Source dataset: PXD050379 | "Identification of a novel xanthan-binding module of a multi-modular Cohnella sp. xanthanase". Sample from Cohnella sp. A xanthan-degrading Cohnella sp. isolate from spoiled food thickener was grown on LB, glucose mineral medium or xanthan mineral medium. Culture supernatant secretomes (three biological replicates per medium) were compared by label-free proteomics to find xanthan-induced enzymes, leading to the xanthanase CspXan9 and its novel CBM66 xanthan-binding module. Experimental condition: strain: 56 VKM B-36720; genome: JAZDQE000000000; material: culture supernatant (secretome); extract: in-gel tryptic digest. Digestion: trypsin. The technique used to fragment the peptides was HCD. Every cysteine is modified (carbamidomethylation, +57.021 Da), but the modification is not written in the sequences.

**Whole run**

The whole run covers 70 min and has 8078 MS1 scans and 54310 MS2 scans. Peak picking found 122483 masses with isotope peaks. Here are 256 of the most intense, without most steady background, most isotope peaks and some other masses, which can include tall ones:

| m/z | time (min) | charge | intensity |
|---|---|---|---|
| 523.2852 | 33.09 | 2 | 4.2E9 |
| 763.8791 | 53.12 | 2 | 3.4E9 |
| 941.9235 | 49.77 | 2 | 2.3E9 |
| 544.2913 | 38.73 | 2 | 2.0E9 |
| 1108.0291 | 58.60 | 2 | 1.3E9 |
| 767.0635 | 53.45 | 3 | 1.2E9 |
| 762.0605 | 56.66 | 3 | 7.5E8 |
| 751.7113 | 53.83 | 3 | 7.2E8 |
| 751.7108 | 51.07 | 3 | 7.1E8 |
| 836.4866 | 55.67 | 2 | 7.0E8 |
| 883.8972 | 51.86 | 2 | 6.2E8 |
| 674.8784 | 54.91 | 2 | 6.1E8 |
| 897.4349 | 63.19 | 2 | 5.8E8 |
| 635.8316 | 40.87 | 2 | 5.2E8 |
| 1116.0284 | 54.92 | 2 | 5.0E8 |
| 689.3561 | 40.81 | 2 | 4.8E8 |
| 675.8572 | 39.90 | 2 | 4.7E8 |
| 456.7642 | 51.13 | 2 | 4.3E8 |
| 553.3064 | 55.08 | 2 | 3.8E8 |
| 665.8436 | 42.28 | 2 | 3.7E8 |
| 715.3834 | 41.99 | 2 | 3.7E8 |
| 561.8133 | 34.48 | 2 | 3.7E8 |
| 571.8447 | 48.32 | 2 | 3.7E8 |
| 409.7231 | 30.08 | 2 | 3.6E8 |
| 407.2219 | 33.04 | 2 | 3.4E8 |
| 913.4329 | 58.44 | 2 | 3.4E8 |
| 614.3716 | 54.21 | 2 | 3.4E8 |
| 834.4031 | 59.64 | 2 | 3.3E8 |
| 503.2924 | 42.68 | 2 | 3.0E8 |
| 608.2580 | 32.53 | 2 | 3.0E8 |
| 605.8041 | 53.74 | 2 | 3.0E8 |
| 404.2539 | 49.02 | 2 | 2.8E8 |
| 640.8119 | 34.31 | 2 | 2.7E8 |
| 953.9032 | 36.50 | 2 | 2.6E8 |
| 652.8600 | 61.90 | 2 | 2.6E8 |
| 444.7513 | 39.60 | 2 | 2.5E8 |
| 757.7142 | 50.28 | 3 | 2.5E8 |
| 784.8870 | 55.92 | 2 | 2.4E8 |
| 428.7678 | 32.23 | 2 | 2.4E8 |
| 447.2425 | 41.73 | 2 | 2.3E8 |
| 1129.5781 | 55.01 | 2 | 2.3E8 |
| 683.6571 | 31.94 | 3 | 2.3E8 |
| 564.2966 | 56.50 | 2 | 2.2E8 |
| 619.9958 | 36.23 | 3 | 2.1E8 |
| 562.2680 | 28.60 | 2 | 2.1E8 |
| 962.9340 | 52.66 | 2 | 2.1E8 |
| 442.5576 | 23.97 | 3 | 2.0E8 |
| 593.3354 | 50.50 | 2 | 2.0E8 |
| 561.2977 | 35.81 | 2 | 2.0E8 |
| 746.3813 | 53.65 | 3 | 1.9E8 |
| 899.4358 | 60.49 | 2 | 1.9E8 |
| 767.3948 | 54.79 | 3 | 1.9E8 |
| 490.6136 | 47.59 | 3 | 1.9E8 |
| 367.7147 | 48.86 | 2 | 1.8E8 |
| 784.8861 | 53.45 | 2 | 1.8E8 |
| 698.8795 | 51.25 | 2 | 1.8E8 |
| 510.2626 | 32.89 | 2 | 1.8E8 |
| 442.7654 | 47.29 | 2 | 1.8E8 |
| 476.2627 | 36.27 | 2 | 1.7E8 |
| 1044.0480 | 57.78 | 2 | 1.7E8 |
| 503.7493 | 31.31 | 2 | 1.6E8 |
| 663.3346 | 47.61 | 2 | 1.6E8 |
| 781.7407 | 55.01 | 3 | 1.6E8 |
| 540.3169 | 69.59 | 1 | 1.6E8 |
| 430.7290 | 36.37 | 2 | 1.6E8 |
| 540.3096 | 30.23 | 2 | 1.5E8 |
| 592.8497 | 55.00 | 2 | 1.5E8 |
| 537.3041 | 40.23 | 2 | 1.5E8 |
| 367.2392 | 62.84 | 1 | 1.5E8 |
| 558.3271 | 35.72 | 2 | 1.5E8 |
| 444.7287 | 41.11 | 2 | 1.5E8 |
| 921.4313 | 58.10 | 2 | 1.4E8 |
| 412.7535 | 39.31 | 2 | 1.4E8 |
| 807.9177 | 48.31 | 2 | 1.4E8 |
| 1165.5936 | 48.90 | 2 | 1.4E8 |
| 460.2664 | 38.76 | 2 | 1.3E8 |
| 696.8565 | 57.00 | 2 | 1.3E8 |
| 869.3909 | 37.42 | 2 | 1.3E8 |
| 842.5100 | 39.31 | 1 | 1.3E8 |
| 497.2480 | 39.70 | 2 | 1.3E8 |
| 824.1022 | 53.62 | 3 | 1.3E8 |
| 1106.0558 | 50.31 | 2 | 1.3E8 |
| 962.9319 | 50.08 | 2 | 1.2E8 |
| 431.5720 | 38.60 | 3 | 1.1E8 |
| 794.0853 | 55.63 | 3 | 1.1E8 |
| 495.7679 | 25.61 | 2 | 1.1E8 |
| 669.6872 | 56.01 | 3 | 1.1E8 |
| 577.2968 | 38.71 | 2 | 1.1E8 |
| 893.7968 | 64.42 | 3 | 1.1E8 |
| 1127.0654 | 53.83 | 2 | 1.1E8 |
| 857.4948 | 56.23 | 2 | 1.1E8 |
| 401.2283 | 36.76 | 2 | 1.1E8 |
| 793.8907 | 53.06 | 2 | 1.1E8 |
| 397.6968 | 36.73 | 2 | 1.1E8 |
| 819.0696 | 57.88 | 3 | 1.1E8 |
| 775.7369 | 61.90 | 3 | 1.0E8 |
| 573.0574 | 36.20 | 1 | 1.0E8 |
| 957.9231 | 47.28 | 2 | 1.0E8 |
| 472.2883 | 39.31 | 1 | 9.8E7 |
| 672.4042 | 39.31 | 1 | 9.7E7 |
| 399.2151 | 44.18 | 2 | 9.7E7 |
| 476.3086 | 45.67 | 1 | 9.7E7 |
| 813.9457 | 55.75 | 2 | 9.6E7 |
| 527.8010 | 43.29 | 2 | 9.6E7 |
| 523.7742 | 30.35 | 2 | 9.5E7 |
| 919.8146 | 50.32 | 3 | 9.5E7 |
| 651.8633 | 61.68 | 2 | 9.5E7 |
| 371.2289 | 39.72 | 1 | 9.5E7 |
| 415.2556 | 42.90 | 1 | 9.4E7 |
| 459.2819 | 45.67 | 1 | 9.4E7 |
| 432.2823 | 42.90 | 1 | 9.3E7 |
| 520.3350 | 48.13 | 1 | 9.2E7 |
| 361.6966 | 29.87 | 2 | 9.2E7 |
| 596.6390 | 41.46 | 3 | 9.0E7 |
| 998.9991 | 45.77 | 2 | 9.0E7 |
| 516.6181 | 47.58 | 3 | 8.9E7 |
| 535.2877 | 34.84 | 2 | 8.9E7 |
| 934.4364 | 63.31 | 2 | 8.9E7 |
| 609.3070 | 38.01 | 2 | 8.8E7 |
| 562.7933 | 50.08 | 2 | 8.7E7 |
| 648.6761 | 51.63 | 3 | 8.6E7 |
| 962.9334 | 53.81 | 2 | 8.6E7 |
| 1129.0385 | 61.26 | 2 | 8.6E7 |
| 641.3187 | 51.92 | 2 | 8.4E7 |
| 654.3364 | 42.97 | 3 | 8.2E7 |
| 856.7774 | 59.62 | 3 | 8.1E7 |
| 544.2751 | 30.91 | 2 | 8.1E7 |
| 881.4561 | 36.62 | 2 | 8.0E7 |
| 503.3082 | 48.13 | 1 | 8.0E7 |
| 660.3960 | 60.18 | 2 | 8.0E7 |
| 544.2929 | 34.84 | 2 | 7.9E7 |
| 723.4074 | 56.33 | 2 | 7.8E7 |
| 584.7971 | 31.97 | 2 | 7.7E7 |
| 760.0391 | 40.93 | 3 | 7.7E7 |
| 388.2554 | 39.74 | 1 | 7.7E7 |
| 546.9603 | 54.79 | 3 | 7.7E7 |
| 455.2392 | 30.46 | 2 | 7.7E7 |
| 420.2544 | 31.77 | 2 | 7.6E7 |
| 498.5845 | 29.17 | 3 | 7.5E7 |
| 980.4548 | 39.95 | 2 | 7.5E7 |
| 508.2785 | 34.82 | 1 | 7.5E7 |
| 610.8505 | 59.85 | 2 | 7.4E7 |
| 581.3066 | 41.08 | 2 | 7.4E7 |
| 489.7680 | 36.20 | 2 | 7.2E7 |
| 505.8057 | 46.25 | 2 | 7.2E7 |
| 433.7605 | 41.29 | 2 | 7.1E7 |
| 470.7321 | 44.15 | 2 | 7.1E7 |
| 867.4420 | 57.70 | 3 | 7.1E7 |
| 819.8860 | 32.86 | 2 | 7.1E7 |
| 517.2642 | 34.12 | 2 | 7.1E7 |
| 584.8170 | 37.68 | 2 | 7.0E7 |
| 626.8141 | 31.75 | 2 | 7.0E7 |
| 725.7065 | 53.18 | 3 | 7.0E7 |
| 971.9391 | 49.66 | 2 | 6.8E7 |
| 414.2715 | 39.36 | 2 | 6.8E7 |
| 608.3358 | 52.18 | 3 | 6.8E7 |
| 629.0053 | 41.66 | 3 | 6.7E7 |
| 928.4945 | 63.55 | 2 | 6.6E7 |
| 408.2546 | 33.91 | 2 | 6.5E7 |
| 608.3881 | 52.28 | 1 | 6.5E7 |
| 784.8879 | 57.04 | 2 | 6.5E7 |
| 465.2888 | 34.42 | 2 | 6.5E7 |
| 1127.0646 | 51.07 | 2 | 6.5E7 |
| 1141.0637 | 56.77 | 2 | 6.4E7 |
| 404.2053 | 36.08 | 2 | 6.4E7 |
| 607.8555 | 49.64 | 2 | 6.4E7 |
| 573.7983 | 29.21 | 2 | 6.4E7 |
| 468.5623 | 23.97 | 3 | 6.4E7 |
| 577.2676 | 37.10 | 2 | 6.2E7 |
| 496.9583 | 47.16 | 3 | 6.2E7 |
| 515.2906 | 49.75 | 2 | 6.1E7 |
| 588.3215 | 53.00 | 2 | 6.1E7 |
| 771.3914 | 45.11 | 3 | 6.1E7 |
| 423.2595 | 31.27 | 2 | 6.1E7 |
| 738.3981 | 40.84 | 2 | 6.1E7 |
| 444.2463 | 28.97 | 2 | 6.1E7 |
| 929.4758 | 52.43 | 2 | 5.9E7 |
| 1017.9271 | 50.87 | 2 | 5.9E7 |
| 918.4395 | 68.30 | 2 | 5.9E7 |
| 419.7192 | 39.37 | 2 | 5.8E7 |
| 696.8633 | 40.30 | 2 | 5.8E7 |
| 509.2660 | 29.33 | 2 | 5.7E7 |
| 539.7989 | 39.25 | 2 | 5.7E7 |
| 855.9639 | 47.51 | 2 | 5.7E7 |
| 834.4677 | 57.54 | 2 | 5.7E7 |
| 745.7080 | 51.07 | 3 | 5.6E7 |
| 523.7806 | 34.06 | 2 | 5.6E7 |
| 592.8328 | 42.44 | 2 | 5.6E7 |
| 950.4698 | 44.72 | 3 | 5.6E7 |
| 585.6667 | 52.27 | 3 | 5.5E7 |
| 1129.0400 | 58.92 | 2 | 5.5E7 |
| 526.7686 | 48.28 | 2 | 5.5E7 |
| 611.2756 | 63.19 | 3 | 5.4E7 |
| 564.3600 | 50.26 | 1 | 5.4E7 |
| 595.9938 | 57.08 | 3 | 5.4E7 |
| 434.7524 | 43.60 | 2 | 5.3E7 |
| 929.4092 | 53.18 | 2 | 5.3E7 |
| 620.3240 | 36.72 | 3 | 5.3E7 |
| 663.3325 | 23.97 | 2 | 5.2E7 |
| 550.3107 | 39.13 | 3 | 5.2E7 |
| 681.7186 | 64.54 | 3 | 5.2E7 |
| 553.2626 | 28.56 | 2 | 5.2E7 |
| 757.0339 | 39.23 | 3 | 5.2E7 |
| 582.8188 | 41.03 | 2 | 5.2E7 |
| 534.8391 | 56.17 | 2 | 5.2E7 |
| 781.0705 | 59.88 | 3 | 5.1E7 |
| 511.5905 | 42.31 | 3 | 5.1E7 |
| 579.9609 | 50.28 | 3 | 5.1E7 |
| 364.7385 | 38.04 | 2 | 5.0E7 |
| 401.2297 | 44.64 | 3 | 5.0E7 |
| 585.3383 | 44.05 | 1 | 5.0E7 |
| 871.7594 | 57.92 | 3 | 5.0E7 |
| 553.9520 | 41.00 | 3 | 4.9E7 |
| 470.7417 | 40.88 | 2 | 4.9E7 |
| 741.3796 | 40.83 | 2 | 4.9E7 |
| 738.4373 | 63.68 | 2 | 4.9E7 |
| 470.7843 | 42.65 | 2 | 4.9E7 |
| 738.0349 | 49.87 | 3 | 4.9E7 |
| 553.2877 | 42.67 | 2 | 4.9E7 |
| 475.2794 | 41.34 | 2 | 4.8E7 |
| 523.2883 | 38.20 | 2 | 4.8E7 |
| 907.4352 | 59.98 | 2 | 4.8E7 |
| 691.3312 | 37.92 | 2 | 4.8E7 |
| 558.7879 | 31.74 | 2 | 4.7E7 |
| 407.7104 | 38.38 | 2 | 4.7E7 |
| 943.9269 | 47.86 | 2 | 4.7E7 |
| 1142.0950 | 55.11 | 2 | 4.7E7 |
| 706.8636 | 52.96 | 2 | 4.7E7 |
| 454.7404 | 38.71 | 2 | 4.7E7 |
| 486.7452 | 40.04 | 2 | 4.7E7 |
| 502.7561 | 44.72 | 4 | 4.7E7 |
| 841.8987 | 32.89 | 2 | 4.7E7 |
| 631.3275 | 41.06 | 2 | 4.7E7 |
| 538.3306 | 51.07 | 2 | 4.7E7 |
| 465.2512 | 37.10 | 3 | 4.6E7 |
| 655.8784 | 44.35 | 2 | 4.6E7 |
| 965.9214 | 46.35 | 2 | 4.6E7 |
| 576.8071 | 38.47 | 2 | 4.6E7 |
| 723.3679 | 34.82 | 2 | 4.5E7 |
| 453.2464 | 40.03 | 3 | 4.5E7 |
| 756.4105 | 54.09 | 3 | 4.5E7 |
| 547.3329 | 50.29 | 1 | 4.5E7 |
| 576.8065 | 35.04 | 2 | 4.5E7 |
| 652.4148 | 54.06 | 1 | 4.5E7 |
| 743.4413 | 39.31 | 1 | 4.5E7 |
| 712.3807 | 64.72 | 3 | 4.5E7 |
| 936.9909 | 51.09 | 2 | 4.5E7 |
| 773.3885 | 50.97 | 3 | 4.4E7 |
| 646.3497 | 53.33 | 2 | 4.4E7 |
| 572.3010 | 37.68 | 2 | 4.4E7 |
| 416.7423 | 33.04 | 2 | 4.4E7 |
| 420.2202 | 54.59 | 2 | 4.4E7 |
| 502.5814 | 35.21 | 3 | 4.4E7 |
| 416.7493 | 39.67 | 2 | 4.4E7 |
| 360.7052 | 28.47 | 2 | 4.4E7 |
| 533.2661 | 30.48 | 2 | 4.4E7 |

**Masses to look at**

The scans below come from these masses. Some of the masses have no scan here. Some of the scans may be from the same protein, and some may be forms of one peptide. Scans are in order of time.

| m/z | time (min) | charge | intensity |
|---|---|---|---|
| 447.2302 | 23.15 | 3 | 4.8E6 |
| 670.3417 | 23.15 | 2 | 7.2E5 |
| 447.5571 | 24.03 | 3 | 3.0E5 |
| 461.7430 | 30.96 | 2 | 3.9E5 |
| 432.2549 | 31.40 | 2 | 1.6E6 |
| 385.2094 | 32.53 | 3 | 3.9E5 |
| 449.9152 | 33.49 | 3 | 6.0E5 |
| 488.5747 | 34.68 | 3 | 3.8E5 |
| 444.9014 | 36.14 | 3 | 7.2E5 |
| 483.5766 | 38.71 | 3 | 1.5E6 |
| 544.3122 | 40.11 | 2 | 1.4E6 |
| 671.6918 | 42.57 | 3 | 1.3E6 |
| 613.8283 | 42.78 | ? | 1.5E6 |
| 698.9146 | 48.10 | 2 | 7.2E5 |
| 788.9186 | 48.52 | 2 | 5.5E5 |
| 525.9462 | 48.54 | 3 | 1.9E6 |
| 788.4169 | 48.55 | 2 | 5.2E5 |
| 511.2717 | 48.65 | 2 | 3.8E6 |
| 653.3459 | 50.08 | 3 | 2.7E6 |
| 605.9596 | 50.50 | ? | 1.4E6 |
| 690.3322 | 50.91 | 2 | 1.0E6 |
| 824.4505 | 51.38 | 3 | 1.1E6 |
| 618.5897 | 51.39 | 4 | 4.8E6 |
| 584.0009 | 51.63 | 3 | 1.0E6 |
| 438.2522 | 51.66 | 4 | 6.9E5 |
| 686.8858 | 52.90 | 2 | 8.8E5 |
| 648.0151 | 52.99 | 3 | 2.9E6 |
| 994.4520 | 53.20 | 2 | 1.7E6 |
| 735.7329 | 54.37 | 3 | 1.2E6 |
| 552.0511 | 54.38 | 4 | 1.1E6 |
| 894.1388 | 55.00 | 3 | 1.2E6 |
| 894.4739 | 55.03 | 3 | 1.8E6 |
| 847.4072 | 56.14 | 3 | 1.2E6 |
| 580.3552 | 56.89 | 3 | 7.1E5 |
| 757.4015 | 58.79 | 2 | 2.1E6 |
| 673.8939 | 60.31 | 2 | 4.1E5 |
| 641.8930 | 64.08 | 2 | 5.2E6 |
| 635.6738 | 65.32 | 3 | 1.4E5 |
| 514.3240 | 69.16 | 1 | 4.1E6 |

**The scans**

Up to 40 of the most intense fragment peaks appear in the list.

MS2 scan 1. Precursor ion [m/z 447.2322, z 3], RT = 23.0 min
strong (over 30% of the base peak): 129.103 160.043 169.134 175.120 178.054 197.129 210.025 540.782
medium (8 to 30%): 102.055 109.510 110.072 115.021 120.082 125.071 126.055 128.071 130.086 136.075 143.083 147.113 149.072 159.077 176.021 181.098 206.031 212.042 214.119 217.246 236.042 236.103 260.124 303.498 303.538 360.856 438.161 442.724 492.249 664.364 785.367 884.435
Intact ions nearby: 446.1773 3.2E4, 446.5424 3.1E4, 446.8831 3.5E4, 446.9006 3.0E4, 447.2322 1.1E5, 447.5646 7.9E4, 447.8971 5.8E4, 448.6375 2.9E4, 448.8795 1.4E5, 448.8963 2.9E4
Shortlist:
- TGTPVVSNNSAHR [secure, 99%]
From: Aspartate-semialdehyde dehydrogenase (DFP98_1311, A0A3D9ICY8, Cohnella phaseoli)
Labelled peaks:
ion	m/z
imm. H	110.072
b2	159.077
y1	175.120
b3	260.124
y10³⁺	360.856
y8²⁺	442.724
y10²⁺	540.782
y7	785.367
y8	884.435

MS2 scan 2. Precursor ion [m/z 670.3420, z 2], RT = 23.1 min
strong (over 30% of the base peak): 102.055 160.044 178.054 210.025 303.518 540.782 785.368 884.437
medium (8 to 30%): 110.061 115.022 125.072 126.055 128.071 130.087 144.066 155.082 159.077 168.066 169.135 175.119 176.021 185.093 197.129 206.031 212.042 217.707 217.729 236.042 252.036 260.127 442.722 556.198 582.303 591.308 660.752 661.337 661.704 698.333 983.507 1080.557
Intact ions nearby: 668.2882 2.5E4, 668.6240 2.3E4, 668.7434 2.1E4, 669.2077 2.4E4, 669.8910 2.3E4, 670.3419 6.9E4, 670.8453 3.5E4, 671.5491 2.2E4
Same neutral mass as scan 1, in a different charge state and at about the same time. The peaks in common include scan 1's b2, b3, y1, y7, y8, y8²⁺ and y10²⁺.
Shortlist:
- TGTPVVSNNSAHR [secure, 99%]
From: Aspartate-semialdehyde dehydrogenase (DFP98_1311, A0A3D9ICY8, Cohnella phaseoli)
Labelled peaks:
ion	m/z
b2	159.077
y1	175.119
b3	260.127
y8²⁺	442.722
y10²⁺	540.782
y11-H2O²⁺	582.303
y11²⁺	591.308
prec-H2O²⁺	661.337
y6	698.333
y7	785.368
y8	884.437
y9	983.507
y10	1080.557

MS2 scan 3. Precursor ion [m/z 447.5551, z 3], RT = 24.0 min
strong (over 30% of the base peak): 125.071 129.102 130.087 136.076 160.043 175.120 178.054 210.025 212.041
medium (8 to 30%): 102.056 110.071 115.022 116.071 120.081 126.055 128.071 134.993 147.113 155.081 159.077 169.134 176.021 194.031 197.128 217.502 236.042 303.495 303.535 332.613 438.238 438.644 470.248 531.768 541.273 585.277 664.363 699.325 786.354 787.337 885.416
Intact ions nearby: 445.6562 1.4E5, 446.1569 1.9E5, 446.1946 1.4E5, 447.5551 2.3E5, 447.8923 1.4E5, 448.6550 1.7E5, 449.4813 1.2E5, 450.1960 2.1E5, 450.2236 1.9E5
Against scan 1, the neutral mass is about 0.97 Da heavier. The peaks in common include that scan's b2 and y1. Shifted by that mass, divided by the ion's charge: scan 1's y7 to 786.354, y8 to 885.416, y10²⁺ to 541.273.
Shortlist:
- TGTPVVSNN[+0.9840]SAHR [probable, 95%]
From: Aspartate-semialdehyde dehydrogenase (DFP98_1311, A0A3D9ICY8, Cohnella phaseoli)
Labelled peaks:
ion	m/z
imm. H	110.071
b2	159.077
y1	175.120
b5-H2O	438.238
y4	470.248
y10²⁺	541.273
y5	585.277
y6	699.325
y7	786.354
y8	885.416

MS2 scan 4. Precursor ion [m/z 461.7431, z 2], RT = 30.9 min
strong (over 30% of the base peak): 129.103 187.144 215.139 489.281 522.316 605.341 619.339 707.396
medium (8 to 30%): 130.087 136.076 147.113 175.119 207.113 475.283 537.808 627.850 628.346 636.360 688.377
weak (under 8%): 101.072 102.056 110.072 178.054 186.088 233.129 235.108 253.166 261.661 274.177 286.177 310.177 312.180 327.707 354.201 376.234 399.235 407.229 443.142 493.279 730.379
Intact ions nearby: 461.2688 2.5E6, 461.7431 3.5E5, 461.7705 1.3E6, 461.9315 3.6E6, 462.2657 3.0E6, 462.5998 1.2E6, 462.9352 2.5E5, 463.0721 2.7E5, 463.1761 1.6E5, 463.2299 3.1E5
Shortlist:
- YAGASALGGR [uncertain, 60%]
From: DEAD/DEAH box helicase (KB449_31575, A0ABT6TRN9, Cohnella hashimotonis), if the peptide is right
Labelled peaks:
ion	m/z
imm. Y	136.076
y1	175.119
a2	207.113
b2	235.108
y8	688.377

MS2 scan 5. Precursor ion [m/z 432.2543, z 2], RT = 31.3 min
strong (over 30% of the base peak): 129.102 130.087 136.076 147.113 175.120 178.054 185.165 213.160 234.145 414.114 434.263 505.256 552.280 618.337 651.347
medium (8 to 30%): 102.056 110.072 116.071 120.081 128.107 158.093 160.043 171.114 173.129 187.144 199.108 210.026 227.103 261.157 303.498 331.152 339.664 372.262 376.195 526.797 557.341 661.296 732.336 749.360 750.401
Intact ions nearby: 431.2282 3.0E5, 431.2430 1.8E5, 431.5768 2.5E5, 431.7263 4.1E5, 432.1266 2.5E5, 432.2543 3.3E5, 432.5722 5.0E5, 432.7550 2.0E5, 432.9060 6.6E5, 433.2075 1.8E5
Shortlist:
- LVVYQNK [probable, 95%]
From: Formyltetrahydrofolate deformylase (purU, A0ABT6TK66, Cohnella hashimotonis)
Labelled peaks:
ion	m/z
y1-H2O	129.102
y1-NH3	130.087
imm. Y	136.076
y1	147.113
a2	185.165
b2	213.160
y2	261.157
y4	552.280
y5	651.347

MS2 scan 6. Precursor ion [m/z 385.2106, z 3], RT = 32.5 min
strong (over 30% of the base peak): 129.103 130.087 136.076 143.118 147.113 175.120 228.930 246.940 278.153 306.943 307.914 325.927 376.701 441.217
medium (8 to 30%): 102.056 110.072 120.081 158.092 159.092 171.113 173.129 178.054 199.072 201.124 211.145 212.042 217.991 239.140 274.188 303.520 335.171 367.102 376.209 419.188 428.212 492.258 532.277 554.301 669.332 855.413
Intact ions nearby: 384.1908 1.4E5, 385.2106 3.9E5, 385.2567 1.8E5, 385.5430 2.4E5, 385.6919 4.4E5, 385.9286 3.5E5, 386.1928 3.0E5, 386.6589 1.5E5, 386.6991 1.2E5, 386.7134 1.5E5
Shortlist:
- AVKWHIEDR [secure, 99%]
From: Formyltetrahydrofolate deformylase (purU, A0ABT6TK66, Cohnella hashimotonis)
Labelled peaks:
ion	m/z
imm. E	102.056
imm. H	110.072
a2	143.118
y1-NH3	158.092
imm. W	159.092
b2	171.113
y1	175.120
y5²⁺	335.171
y3	419.188
y6²⁺	428.212
y7²⁺	492.258
y4	532.277
y5	669.332
y6	855.413

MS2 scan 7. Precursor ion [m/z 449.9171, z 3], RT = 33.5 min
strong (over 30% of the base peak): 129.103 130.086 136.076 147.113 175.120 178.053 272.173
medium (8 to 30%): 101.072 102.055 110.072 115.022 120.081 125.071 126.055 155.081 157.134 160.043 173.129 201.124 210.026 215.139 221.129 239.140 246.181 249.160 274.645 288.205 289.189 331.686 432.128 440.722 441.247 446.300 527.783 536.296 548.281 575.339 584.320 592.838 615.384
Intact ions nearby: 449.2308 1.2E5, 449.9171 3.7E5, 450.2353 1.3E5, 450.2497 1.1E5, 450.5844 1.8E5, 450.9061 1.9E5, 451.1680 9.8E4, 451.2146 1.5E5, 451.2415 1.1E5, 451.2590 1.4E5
Shortlist:
- YLRDPQEVTVK [secure, 99%]
From: DEAD/DEAH box helicase (KB449_31575, A0ABT6TRN9, Cohnella hashimotonis)
Labelled peaks:
ion	m/z
imm. Q	101.072
imm. E	102.055
y1-H2O	129.103
y1-NH3	130.086
imm. Y	136.076
y1	147.113
int. VT-CO	173.129
int. VT	201.124
y4-NH3²⁺	215.139
y2	246.181
a2	249.160
b4²⁺	274.645
y4	446.300
y9-NH3²⁺	527.783
y9²⁺	536.296
b4	548.281
y5	575.339
y10-NH3²⁺	584.320
y10²⁺	592.838

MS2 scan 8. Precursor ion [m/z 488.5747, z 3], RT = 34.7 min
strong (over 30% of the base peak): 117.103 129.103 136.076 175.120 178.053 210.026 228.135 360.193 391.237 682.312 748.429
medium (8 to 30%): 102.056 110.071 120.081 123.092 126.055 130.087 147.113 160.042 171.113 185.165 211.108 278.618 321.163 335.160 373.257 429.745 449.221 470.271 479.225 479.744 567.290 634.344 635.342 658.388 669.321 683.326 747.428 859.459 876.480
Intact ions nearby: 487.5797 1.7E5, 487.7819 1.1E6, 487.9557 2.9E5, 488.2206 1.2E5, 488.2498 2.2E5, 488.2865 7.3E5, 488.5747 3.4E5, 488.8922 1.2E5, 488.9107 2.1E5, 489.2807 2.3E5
Shortlist:
- DRHM[+15.9949]LIDATYGR [probable, 90%]
From: Putative regulatory protein DFP98_103152 (DFP98_103152, A0A3D9KIT9, Cohnella phaseoli)
Labelled peaks:
ion	m/z
imm. H	110.071
imm. Y	136.076
y1	175.120
b4²⁺	278.618
b5²⁺	335.160
b7²⁺	449.221
y4-NH3	479.225
y5	567.290
b5	669.321
y6	682.312

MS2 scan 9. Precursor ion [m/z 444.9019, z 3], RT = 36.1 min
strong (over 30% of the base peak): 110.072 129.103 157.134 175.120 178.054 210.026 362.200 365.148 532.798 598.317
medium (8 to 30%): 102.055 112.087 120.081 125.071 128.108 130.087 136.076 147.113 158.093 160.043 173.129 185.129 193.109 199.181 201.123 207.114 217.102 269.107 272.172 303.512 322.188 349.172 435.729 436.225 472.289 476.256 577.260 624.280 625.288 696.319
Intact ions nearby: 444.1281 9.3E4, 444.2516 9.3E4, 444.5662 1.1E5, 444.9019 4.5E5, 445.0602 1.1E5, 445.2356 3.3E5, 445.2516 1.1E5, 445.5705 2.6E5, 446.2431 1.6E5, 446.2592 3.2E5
Shortlist:
- HMLIDATYGRR [secure, 99%]
From: Putative regulatory protein DFP98_103152 (DFP98_103152, A0A3D9KIT9, Cohnella phaseoli)
Labelled peaks:
ion	m/z
imm. H	110.072
imm. R-NH3	112.087
imm. Y	136.076
y1-NH3	158.093
y1	175.120
b2	269.107
y6²⁺	362.200
y8²⁺	476.256
y9²⁺	532.798
y10²⁺	598.317

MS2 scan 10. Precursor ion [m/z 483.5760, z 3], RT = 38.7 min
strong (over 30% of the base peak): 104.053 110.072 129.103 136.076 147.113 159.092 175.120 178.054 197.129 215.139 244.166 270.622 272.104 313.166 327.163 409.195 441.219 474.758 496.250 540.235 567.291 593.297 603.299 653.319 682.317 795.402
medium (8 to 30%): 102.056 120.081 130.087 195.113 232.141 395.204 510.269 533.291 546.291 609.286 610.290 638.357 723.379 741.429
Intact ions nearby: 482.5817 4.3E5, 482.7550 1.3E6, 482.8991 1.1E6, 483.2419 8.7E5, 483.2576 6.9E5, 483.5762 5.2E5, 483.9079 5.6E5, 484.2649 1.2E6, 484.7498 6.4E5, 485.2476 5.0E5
Shortlist:
- DRHMLIDATYGR with an M+1 precursor [secure, 99%]
From: Putative regulatory protein DFP98_103152 (DFP98_103152, A0A3D9KIT9, Cohnella phaseoli)
Labelled peaks:
ion	m/z
imm. M	104.053
imm. H	110.072
imm. Y	136.076
y1	175.120
y2	232.141
b4²⁺	270.622
b5²⁺	327.163
y3	395.204
b3	409.195
b7²⁺	441.219
y4	496.250
b4	540.235
y5	567.291
b5	653.319
y6	682.317
y7	795.402

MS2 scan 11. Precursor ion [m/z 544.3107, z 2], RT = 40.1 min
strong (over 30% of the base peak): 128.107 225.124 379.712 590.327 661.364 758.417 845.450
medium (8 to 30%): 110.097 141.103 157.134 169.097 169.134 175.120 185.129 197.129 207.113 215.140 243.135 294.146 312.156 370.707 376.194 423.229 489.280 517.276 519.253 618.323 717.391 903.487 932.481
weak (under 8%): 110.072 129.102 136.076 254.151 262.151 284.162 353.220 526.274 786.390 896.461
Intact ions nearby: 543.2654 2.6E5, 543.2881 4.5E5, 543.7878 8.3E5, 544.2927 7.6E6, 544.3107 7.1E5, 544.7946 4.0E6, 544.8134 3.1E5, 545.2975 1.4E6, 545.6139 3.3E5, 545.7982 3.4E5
Shortlist:
- ALSVVVTENR [probable, 90%]
From: WxL domain-containing protein (KB449_30450, A0ABT6TR17, Cohnella hashimotonis)
Labelled peaks:
ion	m/z
a2	157.134
y1	175.120
b2	185.129
b3-H2O	254.151
b4-H2O	353.220
y4	519.253
y5	618.323
y6	717.391
y8	903.487

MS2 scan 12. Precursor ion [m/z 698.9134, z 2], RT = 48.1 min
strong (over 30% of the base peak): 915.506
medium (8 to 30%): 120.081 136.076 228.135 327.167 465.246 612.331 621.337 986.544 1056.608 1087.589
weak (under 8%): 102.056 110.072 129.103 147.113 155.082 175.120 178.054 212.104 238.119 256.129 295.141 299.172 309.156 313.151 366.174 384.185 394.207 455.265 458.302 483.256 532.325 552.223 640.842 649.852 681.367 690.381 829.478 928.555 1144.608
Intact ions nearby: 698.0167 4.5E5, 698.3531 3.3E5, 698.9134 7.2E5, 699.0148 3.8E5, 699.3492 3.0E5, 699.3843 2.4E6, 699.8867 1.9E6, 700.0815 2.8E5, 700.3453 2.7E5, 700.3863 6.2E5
Shortlist:
- GLGLGQELILLDR [uncertain, 60%]
From: Response regulator (KB449_25870, A0ABT6TNH9, Cohnella hashimotonis), if the peptide is right
Labelled peaks:
ion	m/z
imm. E	102.056
y1	175.120
b3	228.135
y9	1056.608

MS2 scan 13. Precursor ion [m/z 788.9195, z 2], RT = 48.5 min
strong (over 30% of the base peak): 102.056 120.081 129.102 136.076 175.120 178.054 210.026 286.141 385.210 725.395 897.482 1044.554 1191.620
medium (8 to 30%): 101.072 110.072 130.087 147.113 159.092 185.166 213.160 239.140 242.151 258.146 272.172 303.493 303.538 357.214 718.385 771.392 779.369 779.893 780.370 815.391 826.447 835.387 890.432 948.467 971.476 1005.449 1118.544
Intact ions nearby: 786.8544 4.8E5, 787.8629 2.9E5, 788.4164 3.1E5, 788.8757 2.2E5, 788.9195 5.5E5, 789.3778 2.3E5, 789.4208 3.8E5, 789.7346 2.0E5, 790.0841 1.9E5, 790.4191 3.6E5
Shortlist:
- ADVVFFATPHGVSTK with an M+1 precursor [secure, 99%]
From: N-acetyl-gamma-glutamyl-phosphate reductase (argC, A0ABT6TU42, Cohnella hashimotonis)
Labelled peaks:
ion	m/z
imm. H	110.072
imm. F	120.081
y1-H2O	129.102
y1-NH3	130.087
y1	147.113
a3	258.146
b3	286.141
a4	357.214
b4	385.210
y7	725.395
y8	826.447
y9	897.482
y10	1044.554
y11	1191.620

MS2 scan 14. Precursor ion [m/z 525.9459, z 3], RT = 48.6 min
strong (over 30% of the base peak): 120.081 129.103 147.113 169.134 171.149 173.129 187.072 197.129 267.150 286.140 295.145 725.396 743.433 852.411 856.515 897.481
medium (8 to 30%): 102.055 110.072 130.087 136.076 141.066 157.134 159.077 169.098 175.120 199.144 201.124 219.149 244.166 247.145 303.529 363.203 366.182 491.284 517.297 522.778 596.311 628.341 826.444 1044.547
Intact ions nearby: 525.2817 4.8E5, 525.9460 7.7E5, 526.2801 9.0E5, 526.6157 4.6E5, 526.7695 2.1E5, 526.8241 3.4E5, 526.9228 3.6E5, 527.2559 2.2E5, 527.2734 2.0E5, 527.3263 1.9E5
Shortlist:
- ADVVFFATPHGVSTK [secure, 99%]
From: N-acetyl-gamma-glutamyl-phosphate reductase (argC, A0ABT6TU42, Cohnella hashimotonis)
Labelled peaks:
ion	m/z
imm. H	110.072
imm. F	120.081
y1-H2O	129.103
y1-NH3	130.087
y1	147.113
a2	159.077
int. VV-CO	171.149
b2	187.072
int. VV	199.144
int. VF-CO	219.149
int. VF	247.145
int. FF-CO	267.150
b3	286.140
int. FF	295.145
y7²⁺	363.203
int. FFA	366.182
y5	491.284
y10²⁺	522.778
y11²⁺	596.311
y6	628.341
y7	725.396
y8	826.444
y9	897.481
y10	1044.547

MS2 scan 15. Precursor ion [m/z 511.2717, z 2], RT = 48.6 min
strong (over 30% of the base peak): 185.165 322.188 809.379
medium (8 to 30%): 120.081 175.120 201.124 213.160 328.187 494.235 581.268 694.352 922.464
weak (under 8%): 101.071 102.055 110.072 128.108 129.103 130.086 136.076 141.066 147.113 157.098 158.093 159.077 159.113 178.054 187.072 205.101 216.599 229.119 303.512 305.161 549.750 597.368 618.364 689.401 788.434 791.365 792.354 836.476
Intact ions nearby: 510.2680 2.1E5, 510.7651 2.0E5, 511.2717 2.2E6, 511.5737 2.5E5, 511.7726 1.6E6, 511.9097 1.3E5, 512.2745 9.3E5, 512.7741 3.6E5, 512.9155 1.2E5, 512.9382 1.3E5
Shortlist:
- VIDLSGDFR [secure, 99%]
From: N-acetyl-gamma-glutamyl-phosphate reductase (argC, A0ABT6TU42, Cohnella hashimotonis)
Labelled peaks:
ion	m/z
imm. F	120.081
y1-NH3	158.093
y1	175.120
a2	185.165
int. LS	201.124
b2	213.160
int. ID	229.119
y2-NH3	305.161
y2	322.188
b3	328.187
y4	494.235
y5	581.268
y6	694.352
y7-H2O	791.365
y7-NH3	792.354
y7	809.379
y8	922.464

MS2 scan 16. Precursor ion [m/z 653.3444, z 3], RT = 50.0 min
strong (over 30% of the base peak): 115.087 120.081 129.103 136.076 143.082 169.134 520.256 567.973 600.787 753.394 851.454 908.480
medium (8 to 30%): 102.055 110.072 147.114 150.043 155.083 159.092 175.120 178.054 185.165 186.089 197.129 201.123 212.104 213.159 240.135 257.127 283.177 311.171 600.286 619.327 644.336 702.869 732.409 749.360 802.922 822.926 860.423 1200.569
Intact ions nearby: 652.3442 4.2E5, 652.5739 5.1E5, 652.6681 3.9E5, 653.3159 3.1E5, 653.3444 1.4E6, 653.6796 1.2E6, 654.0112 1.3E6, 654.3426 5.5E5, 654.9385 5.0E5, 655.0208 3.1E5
Shortlist:
- AAGGPVTVSFTTHLVPM[+15.9949]TR [secure, 99%]
From: N-acetyl-gamma-glutamyl-phosphate reductase (argC, A0ABT6TU42, Cohnella hashimotonis)
Labelled peaks:
ion	m/z
imm. H	110.072
a2	115.087
imm. F	120.081
b2	143.082
int. GP	155.083
int. PV-CO	169.134
y1	175.120
int. LV-CO	185.165
int. AGG	186.089
int. PV	197.129
int. VT	201.123
y3²⁺	212.104
int. LV	213.159
b4	257.127
int. GGPV	311.171
y4	520.256
y5	619.327
y11-H2O²⁺	644.336
y12²⁺	702.869
y6	732.409
y13²⁺	753.394
y14²⁺	802.922
y15²⁺	851.454
y17²⁺	908.480

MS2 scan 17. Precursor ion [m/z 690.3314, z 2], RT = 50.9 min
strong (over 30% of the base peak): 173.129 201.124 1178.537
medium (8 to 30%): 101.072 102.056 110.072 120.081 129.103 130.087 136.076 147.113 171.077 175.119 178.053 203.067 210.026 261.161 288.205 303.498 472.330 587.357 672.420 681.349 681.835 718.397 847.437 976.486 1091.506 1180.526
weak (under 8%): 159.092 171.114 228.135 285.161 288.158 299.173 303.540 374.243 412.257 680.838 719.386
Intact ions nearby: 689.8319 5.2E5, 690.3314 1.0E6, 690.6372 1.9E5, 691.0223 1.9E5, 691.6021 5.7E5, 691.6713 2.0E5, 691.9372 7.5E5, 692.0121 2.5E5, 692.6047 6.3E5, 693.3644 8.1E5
Shortlist:
- SLSDEEMDAIIR with an M+1 precursor [secure, 99%]
From: LTA synthase family protein (KB449_17475, A0ABT6TIU6, Cohnella hashimotonis)
Labelled peaks:
ion	m/z
imm. E	102.056
a2	173.129
y1	175.119
b2	201.124
int. SD	203.067
b3	288.158
y2	288.205
y4	472.330
y5	587.357
prec-H2O²⁺	680.838
y6	718.397
y7	847.437
y8	976.486
y9	1091.506
y10	1178.537

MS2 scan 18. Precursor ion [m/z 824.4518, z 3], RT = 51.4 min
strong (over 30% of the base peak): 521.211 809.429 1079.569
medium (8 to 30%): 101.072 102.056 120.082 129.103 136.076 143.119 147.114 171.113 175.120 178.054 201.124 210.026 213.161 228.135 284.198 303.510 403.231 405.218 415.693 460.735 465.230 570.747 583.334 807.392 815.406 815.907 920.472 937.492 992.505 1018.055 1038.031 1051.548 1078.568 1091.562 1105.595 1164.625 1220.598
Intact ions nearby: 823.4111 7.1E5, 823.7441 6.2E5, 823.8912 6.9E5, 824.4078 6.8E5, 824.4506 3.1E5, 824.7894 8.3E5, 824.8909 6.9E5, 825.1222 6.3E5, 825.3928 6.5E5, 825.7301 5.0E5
Shortlist:
- AVIITDSDHVILSAVQPETVAHR [probable, 90%]
From: Putative regulatory protein DFP98_103152 (DFP98_103152, A0A3D9KIT9, Cohnella phaseoli)
Labelled peaks:
ion	m/z
imm. Q	101.072
imm. E	102.056
a2	143.119
b2	171.113
y1	175.120
b3	284.198
y7²⁺	405.218
y8-NH3²⁺	460.735
y5	583.334
y7	809.429
y8	937.492
y19²⁺	1038.031
b10	1051.548
b11	1164.625

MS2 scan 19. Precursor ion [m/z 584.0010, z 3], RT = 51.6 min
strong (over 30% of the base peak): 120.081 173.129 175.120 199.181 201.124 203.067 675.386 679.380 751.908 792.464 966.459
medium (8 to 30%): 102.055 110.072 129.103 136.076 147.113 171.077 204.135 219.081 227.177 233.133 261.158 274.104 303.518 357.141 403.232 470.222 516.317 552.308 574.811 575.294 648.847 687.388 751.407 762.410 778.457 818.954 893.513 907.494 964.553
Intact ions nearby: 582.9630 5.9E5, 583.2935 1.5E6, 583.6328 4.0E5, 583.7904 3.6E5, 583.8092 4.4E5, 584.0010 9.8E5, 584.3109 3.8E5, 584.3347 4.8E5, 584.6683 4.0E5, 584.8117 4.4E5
Shortlist:
- IINIHHSFLPAFVGGK [probable, 90%]
From: Formyltetrahydrofolate deformylase (purU, A0ABT6TK66, Cohnella hashimotonis)
Labelled peaks:
ion	m/z
imm. H	110.072
imm. F	120.081
y1-H2O	129.103
y1	147.113
a2	199.181
y2	204.135
b2	227.177
y3	261.158
y12²⁺	648.847
y7	675.386
y14²⁺	762.410
y15²⁺	818.954

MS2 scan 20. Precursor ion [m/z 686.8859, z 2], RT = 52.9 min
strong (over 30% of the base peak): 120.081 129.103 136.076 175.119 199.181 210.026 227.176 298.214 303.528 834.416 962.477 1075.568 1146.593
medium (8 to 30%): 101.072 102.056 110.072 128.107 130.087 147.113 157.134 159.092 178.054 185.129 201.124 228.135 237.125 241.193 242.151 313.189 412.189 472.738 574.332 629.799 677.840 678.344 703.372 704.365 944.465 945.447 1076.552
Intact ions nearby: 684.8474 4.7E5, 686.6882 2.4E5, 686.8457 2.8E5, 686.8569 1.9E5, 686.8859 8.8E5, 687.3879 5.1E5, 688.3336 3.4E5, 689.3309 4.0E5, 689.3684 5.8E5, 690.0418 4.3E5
Shortlist:
- LIAIQMENLATR [secure, 99%]
From: UPF0358 protein KB449_15880 (KB449_15880, A0ABT6TIA9, Cohnella hashimotonis)
Labelled peaks:
ion	m/z
imm. Q	101.072
imm. E	102.056
int. IA-CO	157.134
y1	175.119
int. IA	185.129
a2	199.181
b2	227.176
int. NL	228.135
int. IQ	242.151
b3	298.214
int. AIQ	313.189
y8-H2O²⁺	472.738
y5	574.332
y6	703.372
y7	834.416
y8-H2O	944.465
y8-NH3	945.447
y8	962.477
y9	1075.568
y10	1146.593

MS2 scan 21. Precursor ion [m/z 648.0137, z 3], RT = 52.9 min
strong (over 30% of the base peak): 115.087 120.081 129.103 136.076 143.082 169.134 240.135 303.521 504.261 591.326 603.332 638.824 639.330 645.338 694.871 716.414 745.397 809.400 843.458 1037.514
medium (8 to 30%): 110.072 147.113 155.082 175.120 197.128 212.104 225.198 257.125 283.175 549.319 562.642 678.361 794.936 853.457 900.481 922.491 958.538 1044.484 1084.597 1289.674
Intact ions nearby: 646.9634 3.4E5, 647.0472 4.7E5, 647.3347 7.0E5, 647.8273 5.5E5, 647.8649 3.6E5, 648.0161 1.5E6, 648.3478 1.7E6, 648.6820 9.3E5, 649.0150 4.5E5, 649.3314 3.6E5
Against scan 16, the neutral mass is about 15.99 Da lighter. The peaks in common include scan 16's b2, b4 and y1. Moved by the same mass, divided by the ion's charge: scan 16's y4 to 504.261, y5 to 603.332, y6 to 716.414, y12²⁺ to 694.871, y13²⁺ to 745.397.
Shortlist:
- AAGGPVTVSFTTHLVPMTR [secure, 99%]
From: N-acetyl-gamma-glutamyl-phosphate reductase (argC, A0ABT6TU42, Cohnella hashimotonis)
Labelled peaks:
ion	m/z
imm. H	110.072
a2	115.087
imm. F	120.081
b2	143.082
int. GP	155.082
int. PV-CO	169.134
y1	175.120
int. PV	197.128
int. GGP	212.104
b4	257.125
y4	504.261
y5	603.332
y11²⁺	645.338
y12²⁺	694.871
y6	716.414
y13²⁺	745.397
y14²⁺	794.936
y15²⁺	843.458
y17²⁺	900.481
y11	1289.674

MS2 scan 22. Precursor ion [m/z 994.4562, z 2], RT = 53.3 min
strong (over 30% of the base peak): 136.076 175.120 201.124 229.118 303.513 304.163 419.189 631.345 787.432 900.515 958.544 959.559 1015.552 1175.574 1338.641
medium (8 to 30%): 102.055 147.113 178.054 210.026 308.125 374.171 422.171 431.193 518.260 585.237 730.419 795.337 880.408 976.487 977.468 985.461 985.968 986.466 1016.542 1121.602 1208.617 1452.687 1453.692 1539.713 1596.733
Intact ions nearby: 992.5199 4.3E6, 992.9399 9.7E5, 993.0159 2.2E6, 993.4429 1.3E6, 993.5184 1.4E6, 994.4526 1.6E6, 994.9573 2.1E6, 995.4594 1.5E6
Shortlist:
- EVYGSNYCDIGVLVDER [secure, 99%]
From: N-acetyl-gamma-glutamyl-phosphate reductase (argC, A0ABT6TU42, Cohnella hashimotonis)
Labelled peaks:
ion	m/z
a1	102.055
imm. Y	136.076
y1	175.120
a2	201.124
b2	229.118
y2	304.163
int. YGS	308.125
b3-H2O	374.171
y3	419.189
int. YGSN	422.171
b4-H2O	431.193
y4	518.260
y5	631.345
y6	730.419
y7	787.432
b7-H2O	795.337
y15²⁺	880.408
y8	900.515
prec-H2O²⁺	985.461
prec-H2O²⁺ isotope	985.968
prec-H2O²⁺ 2nd isotope	986.466
y9	1015.552
y10	1175.574
y11	1338.641
y12	1452.687
y12 isotope	1453.692
y13	1539.713
y14	1596.733

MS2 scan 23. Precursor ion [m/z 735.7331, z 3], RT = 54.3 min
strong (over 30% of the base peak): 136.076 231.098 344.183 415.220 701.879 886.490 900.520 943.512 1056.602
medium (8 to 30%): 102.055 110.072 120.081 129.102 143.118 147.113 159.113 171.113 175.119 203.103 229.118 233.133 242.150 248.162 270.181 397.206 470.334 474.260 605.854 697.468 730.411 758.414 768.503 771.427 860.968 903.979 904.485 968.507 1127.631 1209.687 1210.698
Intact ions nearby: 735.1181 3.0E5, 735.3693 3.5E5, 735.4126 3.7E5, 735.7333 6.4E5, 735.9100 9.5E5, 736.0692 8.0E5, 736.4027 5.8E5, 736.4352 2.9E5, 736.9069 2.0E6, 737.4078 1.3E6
Shortlist:
- GLVESFGIPFHHIPVTPETK [probable, 90%]
From: Formyltetrahydrofolate deformylase (purU, A0ABT6TK66, Cohnella hashimotonis)
Labelled peaks:
ion	m/z
imm. E	102.055
imm. H	110.072
imm. F	120.081
y1-H2O	129.102
a2	143.118
y1	147.113
b2	171.113
y4-NH3²⁺	229.118
y2	248.162
b3	270.181
y4	474.260
y12²⁺	701.879
y13²⁺	758.414
y7	771.427
y16²⁺	903.979
y16²⁺ isotope	904.485
y17²⁺	968.507
Probably co-isolated: TELAIGPEGLETLK/2 at m/z 735.91, with b2 231.098, b3 344.183, b4 415.220, y8 886.490, y9 943.512, y10 1056.602, y11 1127.631

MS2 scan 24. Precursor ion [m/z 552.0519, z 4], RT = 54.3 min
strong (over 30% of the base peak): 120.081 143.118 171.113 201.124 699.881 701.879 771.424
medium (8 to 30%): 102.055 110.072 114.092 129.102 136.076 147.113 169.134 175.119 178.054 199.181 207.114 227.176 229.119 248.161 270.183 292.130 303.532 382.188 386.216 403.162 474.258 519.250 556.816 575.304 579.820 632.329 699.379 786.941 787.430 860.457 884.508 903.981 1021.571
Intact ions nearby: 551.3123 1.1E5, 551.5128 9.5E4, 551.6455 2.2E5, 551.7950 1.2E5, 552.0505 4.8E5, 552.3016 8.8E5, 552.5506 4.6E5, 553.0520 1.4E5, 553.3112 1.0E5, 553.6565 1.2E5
The same neutral mass as scan 23, in a different charge state and at about the same time. Shared peaks include scan 23's b2, b3, y1, y2, y4, y7, y12²⁺ and y16²⁺.
Shortlist:
- GLVESFGIPFHHIPVTPETK [secure, 99%]
From: Formyltetrahydrofolate deformylase (purU, A0ABT6TK66, Cohnella hashimotonis)
Labelled peaks:
ion	m/z
imm. E	102.055
imm. H	110.072
imm. F	120.081
y1-H2O	129.102
a2	143.118
y1	147.113
b2	171.113
int. VT	201.124
y4-NH3²⁺	229.119
y2	248.161
b3	270.183
int. SFG	292.130
int. PFH	382.188
y7²⁺	386.216
y4	474.258
int. PFHH	519.250
y5	575.304
y10²⁺	579.820
int. PFHHI	632.329
y12²⁺	701.879
y7	771.424
y14²⁺	786.941
y15²⁺	860.457
y8	884.508
y16²⁺	903.981
y9	1021.571

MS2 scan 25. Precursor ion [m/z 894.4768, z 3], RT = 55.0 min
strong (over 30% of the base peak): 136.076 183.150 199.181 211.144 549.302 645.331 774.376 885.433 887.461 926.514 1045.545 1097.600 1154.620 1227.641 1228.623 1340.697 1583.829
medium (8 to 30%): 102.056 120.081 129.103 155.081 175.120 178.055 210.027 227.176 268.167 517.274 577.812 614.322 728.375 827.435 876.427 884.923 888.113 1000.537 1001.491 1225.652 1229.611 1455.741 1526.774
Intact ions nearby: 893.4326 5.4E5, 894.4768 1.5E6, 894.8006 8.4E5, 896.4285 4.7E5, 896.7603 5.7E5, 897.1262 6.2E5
Shortlist:
- LIGATAHYVTAELDAGPIIEQDVQR with an M+1 precursor [secure, 99%]
From: Formyltetrahydrofolate deformylase (purU, A0ABT6TK66, Cohnella hashimotonis)
Labelled peaks:
ion	m/z
imm. E	102.056
imm. Y	136.076
int. GP	155.081
y1	175.120
int. PI-CO	183.150
a2	199.181
int. PI	211.144
b2	227.176
int. GPI	268.167
y4	517.274
y9²⁺	549.302
y10²⁺	577.812
b12²⁺	614.322
y5	645.331
b14²⁺	728.375
y6	774.376
b8	827.435
y7	887.461
b9	926.514
y8	1000.537
y9	1097.600
y10	1154.620
y11	1225.652
b12	1227.641
prec²⁺	1340.697
b14	1455.741
b15	1526.774
b16	1583.829

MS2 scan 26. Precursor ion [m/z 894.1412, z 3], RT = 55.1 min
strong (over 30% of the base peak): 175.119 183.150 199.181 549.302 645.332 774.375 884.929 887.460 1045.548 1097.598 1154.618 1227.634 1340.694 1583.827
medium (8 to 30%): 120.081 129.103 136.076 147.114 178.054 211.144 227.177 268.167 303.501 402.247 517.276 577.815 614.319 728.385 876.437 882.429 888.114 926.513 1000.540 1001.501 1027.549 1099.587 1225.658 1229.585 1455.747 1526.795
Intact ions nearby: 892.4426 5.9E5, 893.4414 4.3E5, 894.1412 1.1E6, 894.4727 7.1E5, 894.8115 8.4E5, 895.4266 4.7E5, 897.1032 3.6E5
Shortlist:
- LIGATAHYVTAELDAGPIIEQDVQR [secure, 99%]
From: Formyltetrahydrofolate deformylase (purU, A0ABT6TK66, Cohnella hashimotonis)
Labelled peaks:
ion	m/z
imm. Y	136.076
y1	175.119
int. PI-CO	183.150
a2	199.181
int. PI	211.144
b2	227.177
int. GPI	268.167
y3	402.247
y4	517.276
y9²⁺	549.302
y10²⁺	577.815
b12²⁺	614.319
y5	645.332
b14²⁺	728.385
y6	774.375
y7	887.460
b9	926.513
y8	1000.540
b10	1027.549
y9	1097.598
y10	1154.618
y11	1225.658
b12	1227.634
y12	1340.694
b14	1455.747
b15	1526.795
b16	1583.827

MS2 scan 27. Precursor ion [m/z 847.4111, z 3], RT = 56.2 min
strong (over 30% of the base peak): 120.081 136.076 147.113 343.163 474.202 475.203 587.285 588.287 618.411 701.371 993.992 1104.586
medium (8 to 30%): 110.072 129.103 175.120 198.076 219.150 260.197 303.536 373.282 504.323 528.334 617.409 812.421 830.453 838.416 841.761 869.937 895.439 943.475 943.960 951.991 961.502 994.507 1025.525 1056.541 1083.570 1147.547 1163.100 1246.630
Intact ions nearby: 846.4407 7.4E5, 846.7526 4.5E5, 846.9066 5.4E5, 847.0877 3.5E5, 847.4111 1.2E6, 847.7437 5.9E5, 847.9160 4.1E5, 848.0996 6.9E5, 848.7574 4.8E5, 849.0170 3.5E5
Shortlist:
- TSDADFLTSCSLHPMPTGSVFIR with an M+1 precursor [uncertain, 60%]
From: LTA synthase family protein (KB449_17475, A0ABT6TIU6, Cohnella hashimotonis), if the peptide is right
Labelled peaks:
ion	m/z
imm. H	110.072
imm. F	120.081
y1	175.120
y16²⁺	895.439
y17-NH3²⁺	943.475
y17²⁺	951.991
y18²⁺	1025.525
y10	1104.586

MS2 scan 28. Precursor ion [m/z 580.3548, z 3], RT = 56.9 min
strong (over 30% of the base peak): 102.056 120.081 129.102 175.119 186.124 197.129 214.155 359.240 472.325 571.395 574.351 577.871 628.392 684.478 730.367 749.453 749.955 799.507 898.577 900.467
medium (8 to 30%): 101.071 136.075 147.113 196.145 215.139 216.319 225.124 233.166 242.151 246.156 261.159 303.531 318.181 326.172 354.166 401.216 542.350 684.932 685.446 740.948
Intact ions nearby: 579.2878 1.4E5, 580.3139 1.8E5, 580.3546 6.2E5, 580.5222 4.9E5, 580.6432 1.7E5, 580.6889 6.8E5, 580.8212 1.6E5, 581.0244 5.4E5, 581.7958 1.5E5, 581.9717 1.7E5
Shortlist:
- QLELTAGKVDLVILAR [secure, 99%]
From: Formyltetrahydrofolate deformylase (purU, A0ABT6TK66, Cohnella hashimotonis)
Labelled peaks:
ion	m/z
a1	101.071
imm. E	102.056
y1	175.119
int. GK	186.124
int. LT-H2O	197.129
a2	214.155
int. LT	215.139
b2-NH3	225.124
b2	242.151
y2	246.156
b3-NH3	354.166
y3	359.240
y4	472.325
y10²⁺	542.350
y5	571.395
prec-H2O³⁺	574.351
y11²⁺	577.871
y12²⁺	628.392
y6	684.478
y13²⁺	684.932
y14-NH3²⁺	740.948
y14²⁺	749.453
y14²⁺ isotope	749.955
y7	799.507
y8	898.577

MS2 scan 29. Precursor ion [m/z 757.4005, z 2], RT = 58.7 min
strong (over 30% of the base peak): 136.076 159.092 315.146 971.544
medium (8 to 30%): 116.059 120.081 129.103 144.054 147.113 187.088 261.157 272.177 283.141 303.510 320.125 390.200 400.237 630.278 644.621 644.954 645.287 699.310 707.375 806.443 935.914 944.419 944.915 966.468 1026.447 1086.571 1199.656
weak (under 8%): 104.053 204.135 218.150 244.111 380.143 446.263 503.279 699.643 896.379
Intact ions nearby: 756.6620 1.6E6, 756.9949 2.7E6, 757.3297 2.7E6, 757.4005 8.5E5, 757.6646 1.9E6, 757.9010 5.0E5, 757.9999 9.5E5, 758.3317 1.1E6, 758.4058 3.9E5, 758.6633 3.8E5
Shortlist:
- AGWIDPN[+0.9840]SIIIDAK [favoured, 80%]
From: a variant or close relative of N-acetyl-gamma-glutamyl-phosphate reductase (argC, A0ABT6TU42, Cohnella hashimotonis), if the peptide is right
Labelled peaks:
ion	m/z
y1-H2O	129.103
y1	147.113
imm. W	159.092
y2	218.150
b3	315.146
y4	446.263
y9	971.544
y10	1086.571
y11	1199.656

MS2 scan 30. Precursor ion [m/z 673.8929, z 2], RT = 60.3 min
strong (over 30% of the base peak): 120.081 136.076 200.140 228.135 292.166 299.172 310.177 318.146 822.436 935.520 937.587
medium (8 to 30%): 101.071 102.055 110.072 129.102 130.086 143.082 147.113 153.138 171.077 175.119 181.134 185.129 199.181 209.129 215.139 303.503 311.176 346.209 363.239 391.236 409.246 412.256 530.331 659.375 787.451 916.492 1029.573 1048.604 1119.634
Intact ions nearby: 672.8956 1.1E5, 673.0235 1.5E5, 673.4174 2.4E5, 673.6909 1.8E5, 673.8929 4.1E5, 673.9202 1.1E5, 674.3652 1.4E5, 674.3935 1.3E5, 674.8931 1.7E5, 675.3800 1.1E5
Shortlist:
- NLALLYEALAQK [secure, 99%]
From: UPF0358 protein KB449_15880 (KB449_15880, A0ABT6TIA9, Cohnella hashimotonis)
Labelled peaks:
ion	m/z
imm. Q	101.071
imm. E	102.055
y1-H2O	129.102
y1-NH3	130.086
imm. Y	136.076
y1	147.113
int. LA	185.129
a2	200.140
b2	228.135
b3	299.172
y3	346.209
b4	412.256
y5	530.331
y6	659.375
y7	822.436
y8	935.520
y9	1048.604
y10	1119.634

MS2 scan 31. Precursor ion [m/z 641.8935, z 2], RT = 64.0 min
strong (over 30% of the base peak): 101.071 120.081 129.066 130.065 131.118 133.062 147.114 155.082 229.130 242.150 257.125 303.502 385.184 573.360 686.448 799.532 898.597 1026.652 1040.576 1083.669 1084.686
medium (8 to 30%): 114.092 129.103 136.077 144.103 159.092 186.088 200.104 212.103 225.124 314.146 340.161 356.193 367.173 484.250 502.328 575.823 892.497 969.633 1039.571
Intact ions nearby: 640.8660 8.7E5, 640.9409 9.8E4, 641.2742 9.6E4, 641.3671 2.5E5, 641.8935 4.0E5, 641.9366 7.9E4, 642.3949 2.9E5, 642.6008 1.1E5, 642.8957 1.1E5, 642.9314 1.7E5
Shortlist:
- GAAGGAVLIAELLK [secure, 99%]
From: Aspartate-semialdehyde dehydrogenase (DFP98_1311, A0A3D9ICY8, Cohnella phaseoli)
Labelled peaks:
ion	m/z
a2	101.071
b2	129.066
y1-H2O	129.103
y1	147.114
int. AGG	186.088
b3	200.104
a4	229.130
b4	257.125
b5	314.146
b6-H2O	367.173
b6	385.184
b7	484.250
y4	502.328
y5	573.360
y6	686.448
y7	799.532
b11-H2O	892.497
y8	898.597
y9	969.633
y10	1026.652
y11	1083.669

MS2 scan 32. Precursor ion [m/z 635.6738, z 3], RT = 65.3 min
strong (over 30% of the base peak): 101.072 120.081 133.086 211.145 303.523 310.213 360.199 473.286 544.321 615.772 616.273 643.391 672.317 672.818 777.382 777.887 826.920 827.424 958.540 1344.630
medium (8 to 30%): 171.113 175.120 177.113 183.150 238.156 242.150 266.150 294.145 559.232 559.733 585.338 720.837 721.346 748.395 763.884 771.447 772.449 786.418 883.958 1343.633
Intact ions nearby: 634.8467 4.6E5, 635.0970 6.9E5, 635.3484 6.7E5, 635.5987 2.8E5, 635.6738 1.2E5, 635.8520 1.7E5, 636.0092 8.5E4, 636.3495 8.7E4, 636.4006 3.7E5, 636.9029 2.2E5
Shortlist: no reliable match

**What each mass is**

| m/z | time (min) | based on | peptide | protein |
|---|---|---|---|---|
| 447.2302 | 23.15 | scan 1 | TGTPVVSNNSAHR | Aspartate-semialdehyde dehydrogenase (A0A3D9ICY8) |
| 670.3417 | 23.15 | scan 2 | TGTPVVSNNSAHR | Aspartate-semialdehyde dehydrogenase (A0A3D9ICY8) |
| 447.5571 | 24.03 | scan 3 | TGTPVVSNN[+0.9840]SAHR | Aspartate-semialdehyde dehydrogenase (A0A3D9ICY8) |
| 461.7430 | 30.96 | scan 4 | YAGASALGGR (uncertain) | DEAD/DEAH box helicase (A0ABT6TRN9), if the peptide is right |
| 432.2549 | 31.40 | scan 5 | LVVYQNK | purU |
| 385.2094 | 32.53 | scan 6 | AVKWHIEDR | purU |
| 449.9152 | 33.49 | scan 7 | YLRDPQEVTVK | DEAD/DEAH box helicase (A0ABT6TRN9) |
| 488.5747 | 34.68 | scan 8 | DRHM[+15.9949]LIDATYGR | Putative regulatory protein DFP98_103152 (A0A3D9KIT9) |
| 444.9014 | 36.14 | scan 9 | HMLIDATYGRR | Putative regulatory protein DFP98_103152 (A0A3D9KIT9) |
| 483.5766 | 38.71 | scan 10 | DRHMLIDATYGR with an M+1 precursor | Putative regulatory protein DFP98_103152 (A0A3D9KIT9) |
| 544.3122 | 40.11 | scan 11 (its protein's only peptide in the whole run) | ALSVVVTENR | WxL domain-containing protein (A0ABT6TR17) (rests on one peptide) |
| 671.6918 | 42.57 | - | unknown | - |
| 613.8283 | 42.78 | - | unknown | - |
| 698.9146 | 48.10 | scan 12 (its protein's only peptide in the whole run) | GLGLGQELILLDR (uncertain) | Response regulator (A0ABT6TNH9), if the peptide is right (rests on one peptide) |
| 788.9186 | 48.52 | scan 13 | ADVVFFATPHGVSTK with an M+1 precursor | argC |
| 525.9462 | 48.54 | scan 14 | ADVVFFATPHGVSTK | argC |
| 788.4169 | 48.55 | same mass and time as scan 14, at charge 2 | ADVVFFATPHGVSTK | argC |
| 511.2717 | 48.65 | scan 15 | VIDLSGDFR | argC |
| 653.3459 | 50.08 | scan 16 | AAGGPVTVSFTTHLVPM[+15.9949]TR | argC |
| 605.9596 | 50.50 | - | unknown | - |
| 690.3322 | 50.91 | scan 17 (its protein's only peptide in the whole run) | SLSDEEMDAIIR with an M+1 precursor | LTA synthase family protein (A0ABT6TIU6) (rests on one peptide) |
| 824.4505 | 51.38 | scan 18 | AVIITDSDHVILSAVQPETVAHR | Putative regulatory protein DFP98_103152 (A0A3D9KIT9) |
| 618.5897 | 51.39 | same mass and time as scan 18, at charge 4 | AVIITDSDHVILSAVQPETVAHR | Putative regulatory protein DFP98_103152 (A0A3D9KIT9) |
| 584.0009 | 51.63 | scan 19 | IINIHHSFLPAFVGGK | purU |
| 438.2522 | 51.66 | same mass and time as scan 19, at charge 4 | IINIHHSFLPAFVGGK | purU |
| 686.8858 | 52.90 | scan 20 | LIAIQMENLATR | UPF0358 protein KB449_15880 (A0ABT6TIA9) |
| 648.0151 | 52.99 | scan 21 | AAGGPVTVSFTTHLVPMTR | argC |
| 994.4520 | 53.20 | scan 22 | EVYGSNYCDIGVLVDER | argC |
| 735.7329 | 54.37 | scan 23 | GLVESFGIPFHHIPVTPETK | purU |
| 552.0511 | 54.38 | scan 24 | GLVESFGIPFHHIPVTPETK | purU |
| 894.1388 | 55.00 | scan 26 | LIGATAHYVTAELDAGPIIEQDVQR | purU |
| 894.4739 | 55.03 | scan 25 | LIGATAHYVTAELDAGPIIEQDVQR with an M+1 precursor | purU |
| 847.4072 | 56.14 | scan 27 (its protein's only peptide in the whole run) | TSDADFLTSCSLHPMPTGSVFIR with an M+1 precursor (uncertain) | LTA synthase family protein (A0ABT6TIU6), if the peptide is right (rests on one peptide) |
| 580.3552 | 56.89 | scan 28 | QLELTAGKVDLVILAR | purU |
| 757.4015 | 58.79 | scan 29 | AGWIDPN[+0.9840]SIIIDAK (uncertain) | a variant or close relative of argC, if the peptide is right |
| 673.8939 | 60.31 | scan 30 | NLALLYEALAQK | UPF0358 protein KB449_15880 (A0ABT6TIA9) |
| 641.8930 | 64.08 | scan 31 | GAAGGAVLIAELLK | Aspartate-semialdehyde dehydrogenase (A0A3D9ICY8) |
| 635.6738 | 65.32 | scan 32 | unknown | - |
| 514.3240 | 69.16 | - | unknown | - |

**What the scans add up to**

- Scans 1, 2, 3 and 31: 2 peptides of Aspartate-semialdehyde dehydrogenase (DFP98_1311, A0A3D9ICY8, Cohnella phaseoli). These scans cover residues 92-104 and 326-339 of its 347 residues.
- Scans 5, 6, 19, 23, 24, 25, 26 and 28: 6 peptides of Formyltetrahydrofolate deformylase (purU, A0ABT6TK66, Cohnella hashimotonis). These scans cover residues 146-165, 172-187, 204-219, 231-255 and 280-295 of its 300 residues.
- Scans 8, 9, 10 and 18: 3 peptides of Putative regulatory protein DFP98_103152 (DFP98_103152, A0A3D9KIT9, Cohnella phaseoli). These scans cover residues 80-92 and 95-117 of its 127 residues.
- Scans 13, 14, 15, 16, 21 and 22: 4 peptides of N-acetyl-gamma-glutamyl-phosphate reductase (argC, A0ABT6TU42, Cohnella hashimotonis). These scans cover residues 82-96, 108-116, 235-253 and 300-316 of its 360 residues. Scan 29 may belong here too.
- Scans 20 and 30: 2 peptides of UPF0358 protein KB449_15880 (KB449_15880, A0ABT6TIA9, Cohnella hashimotonis). These scans cover residues 28-39 and 83-94 of its 99 residues.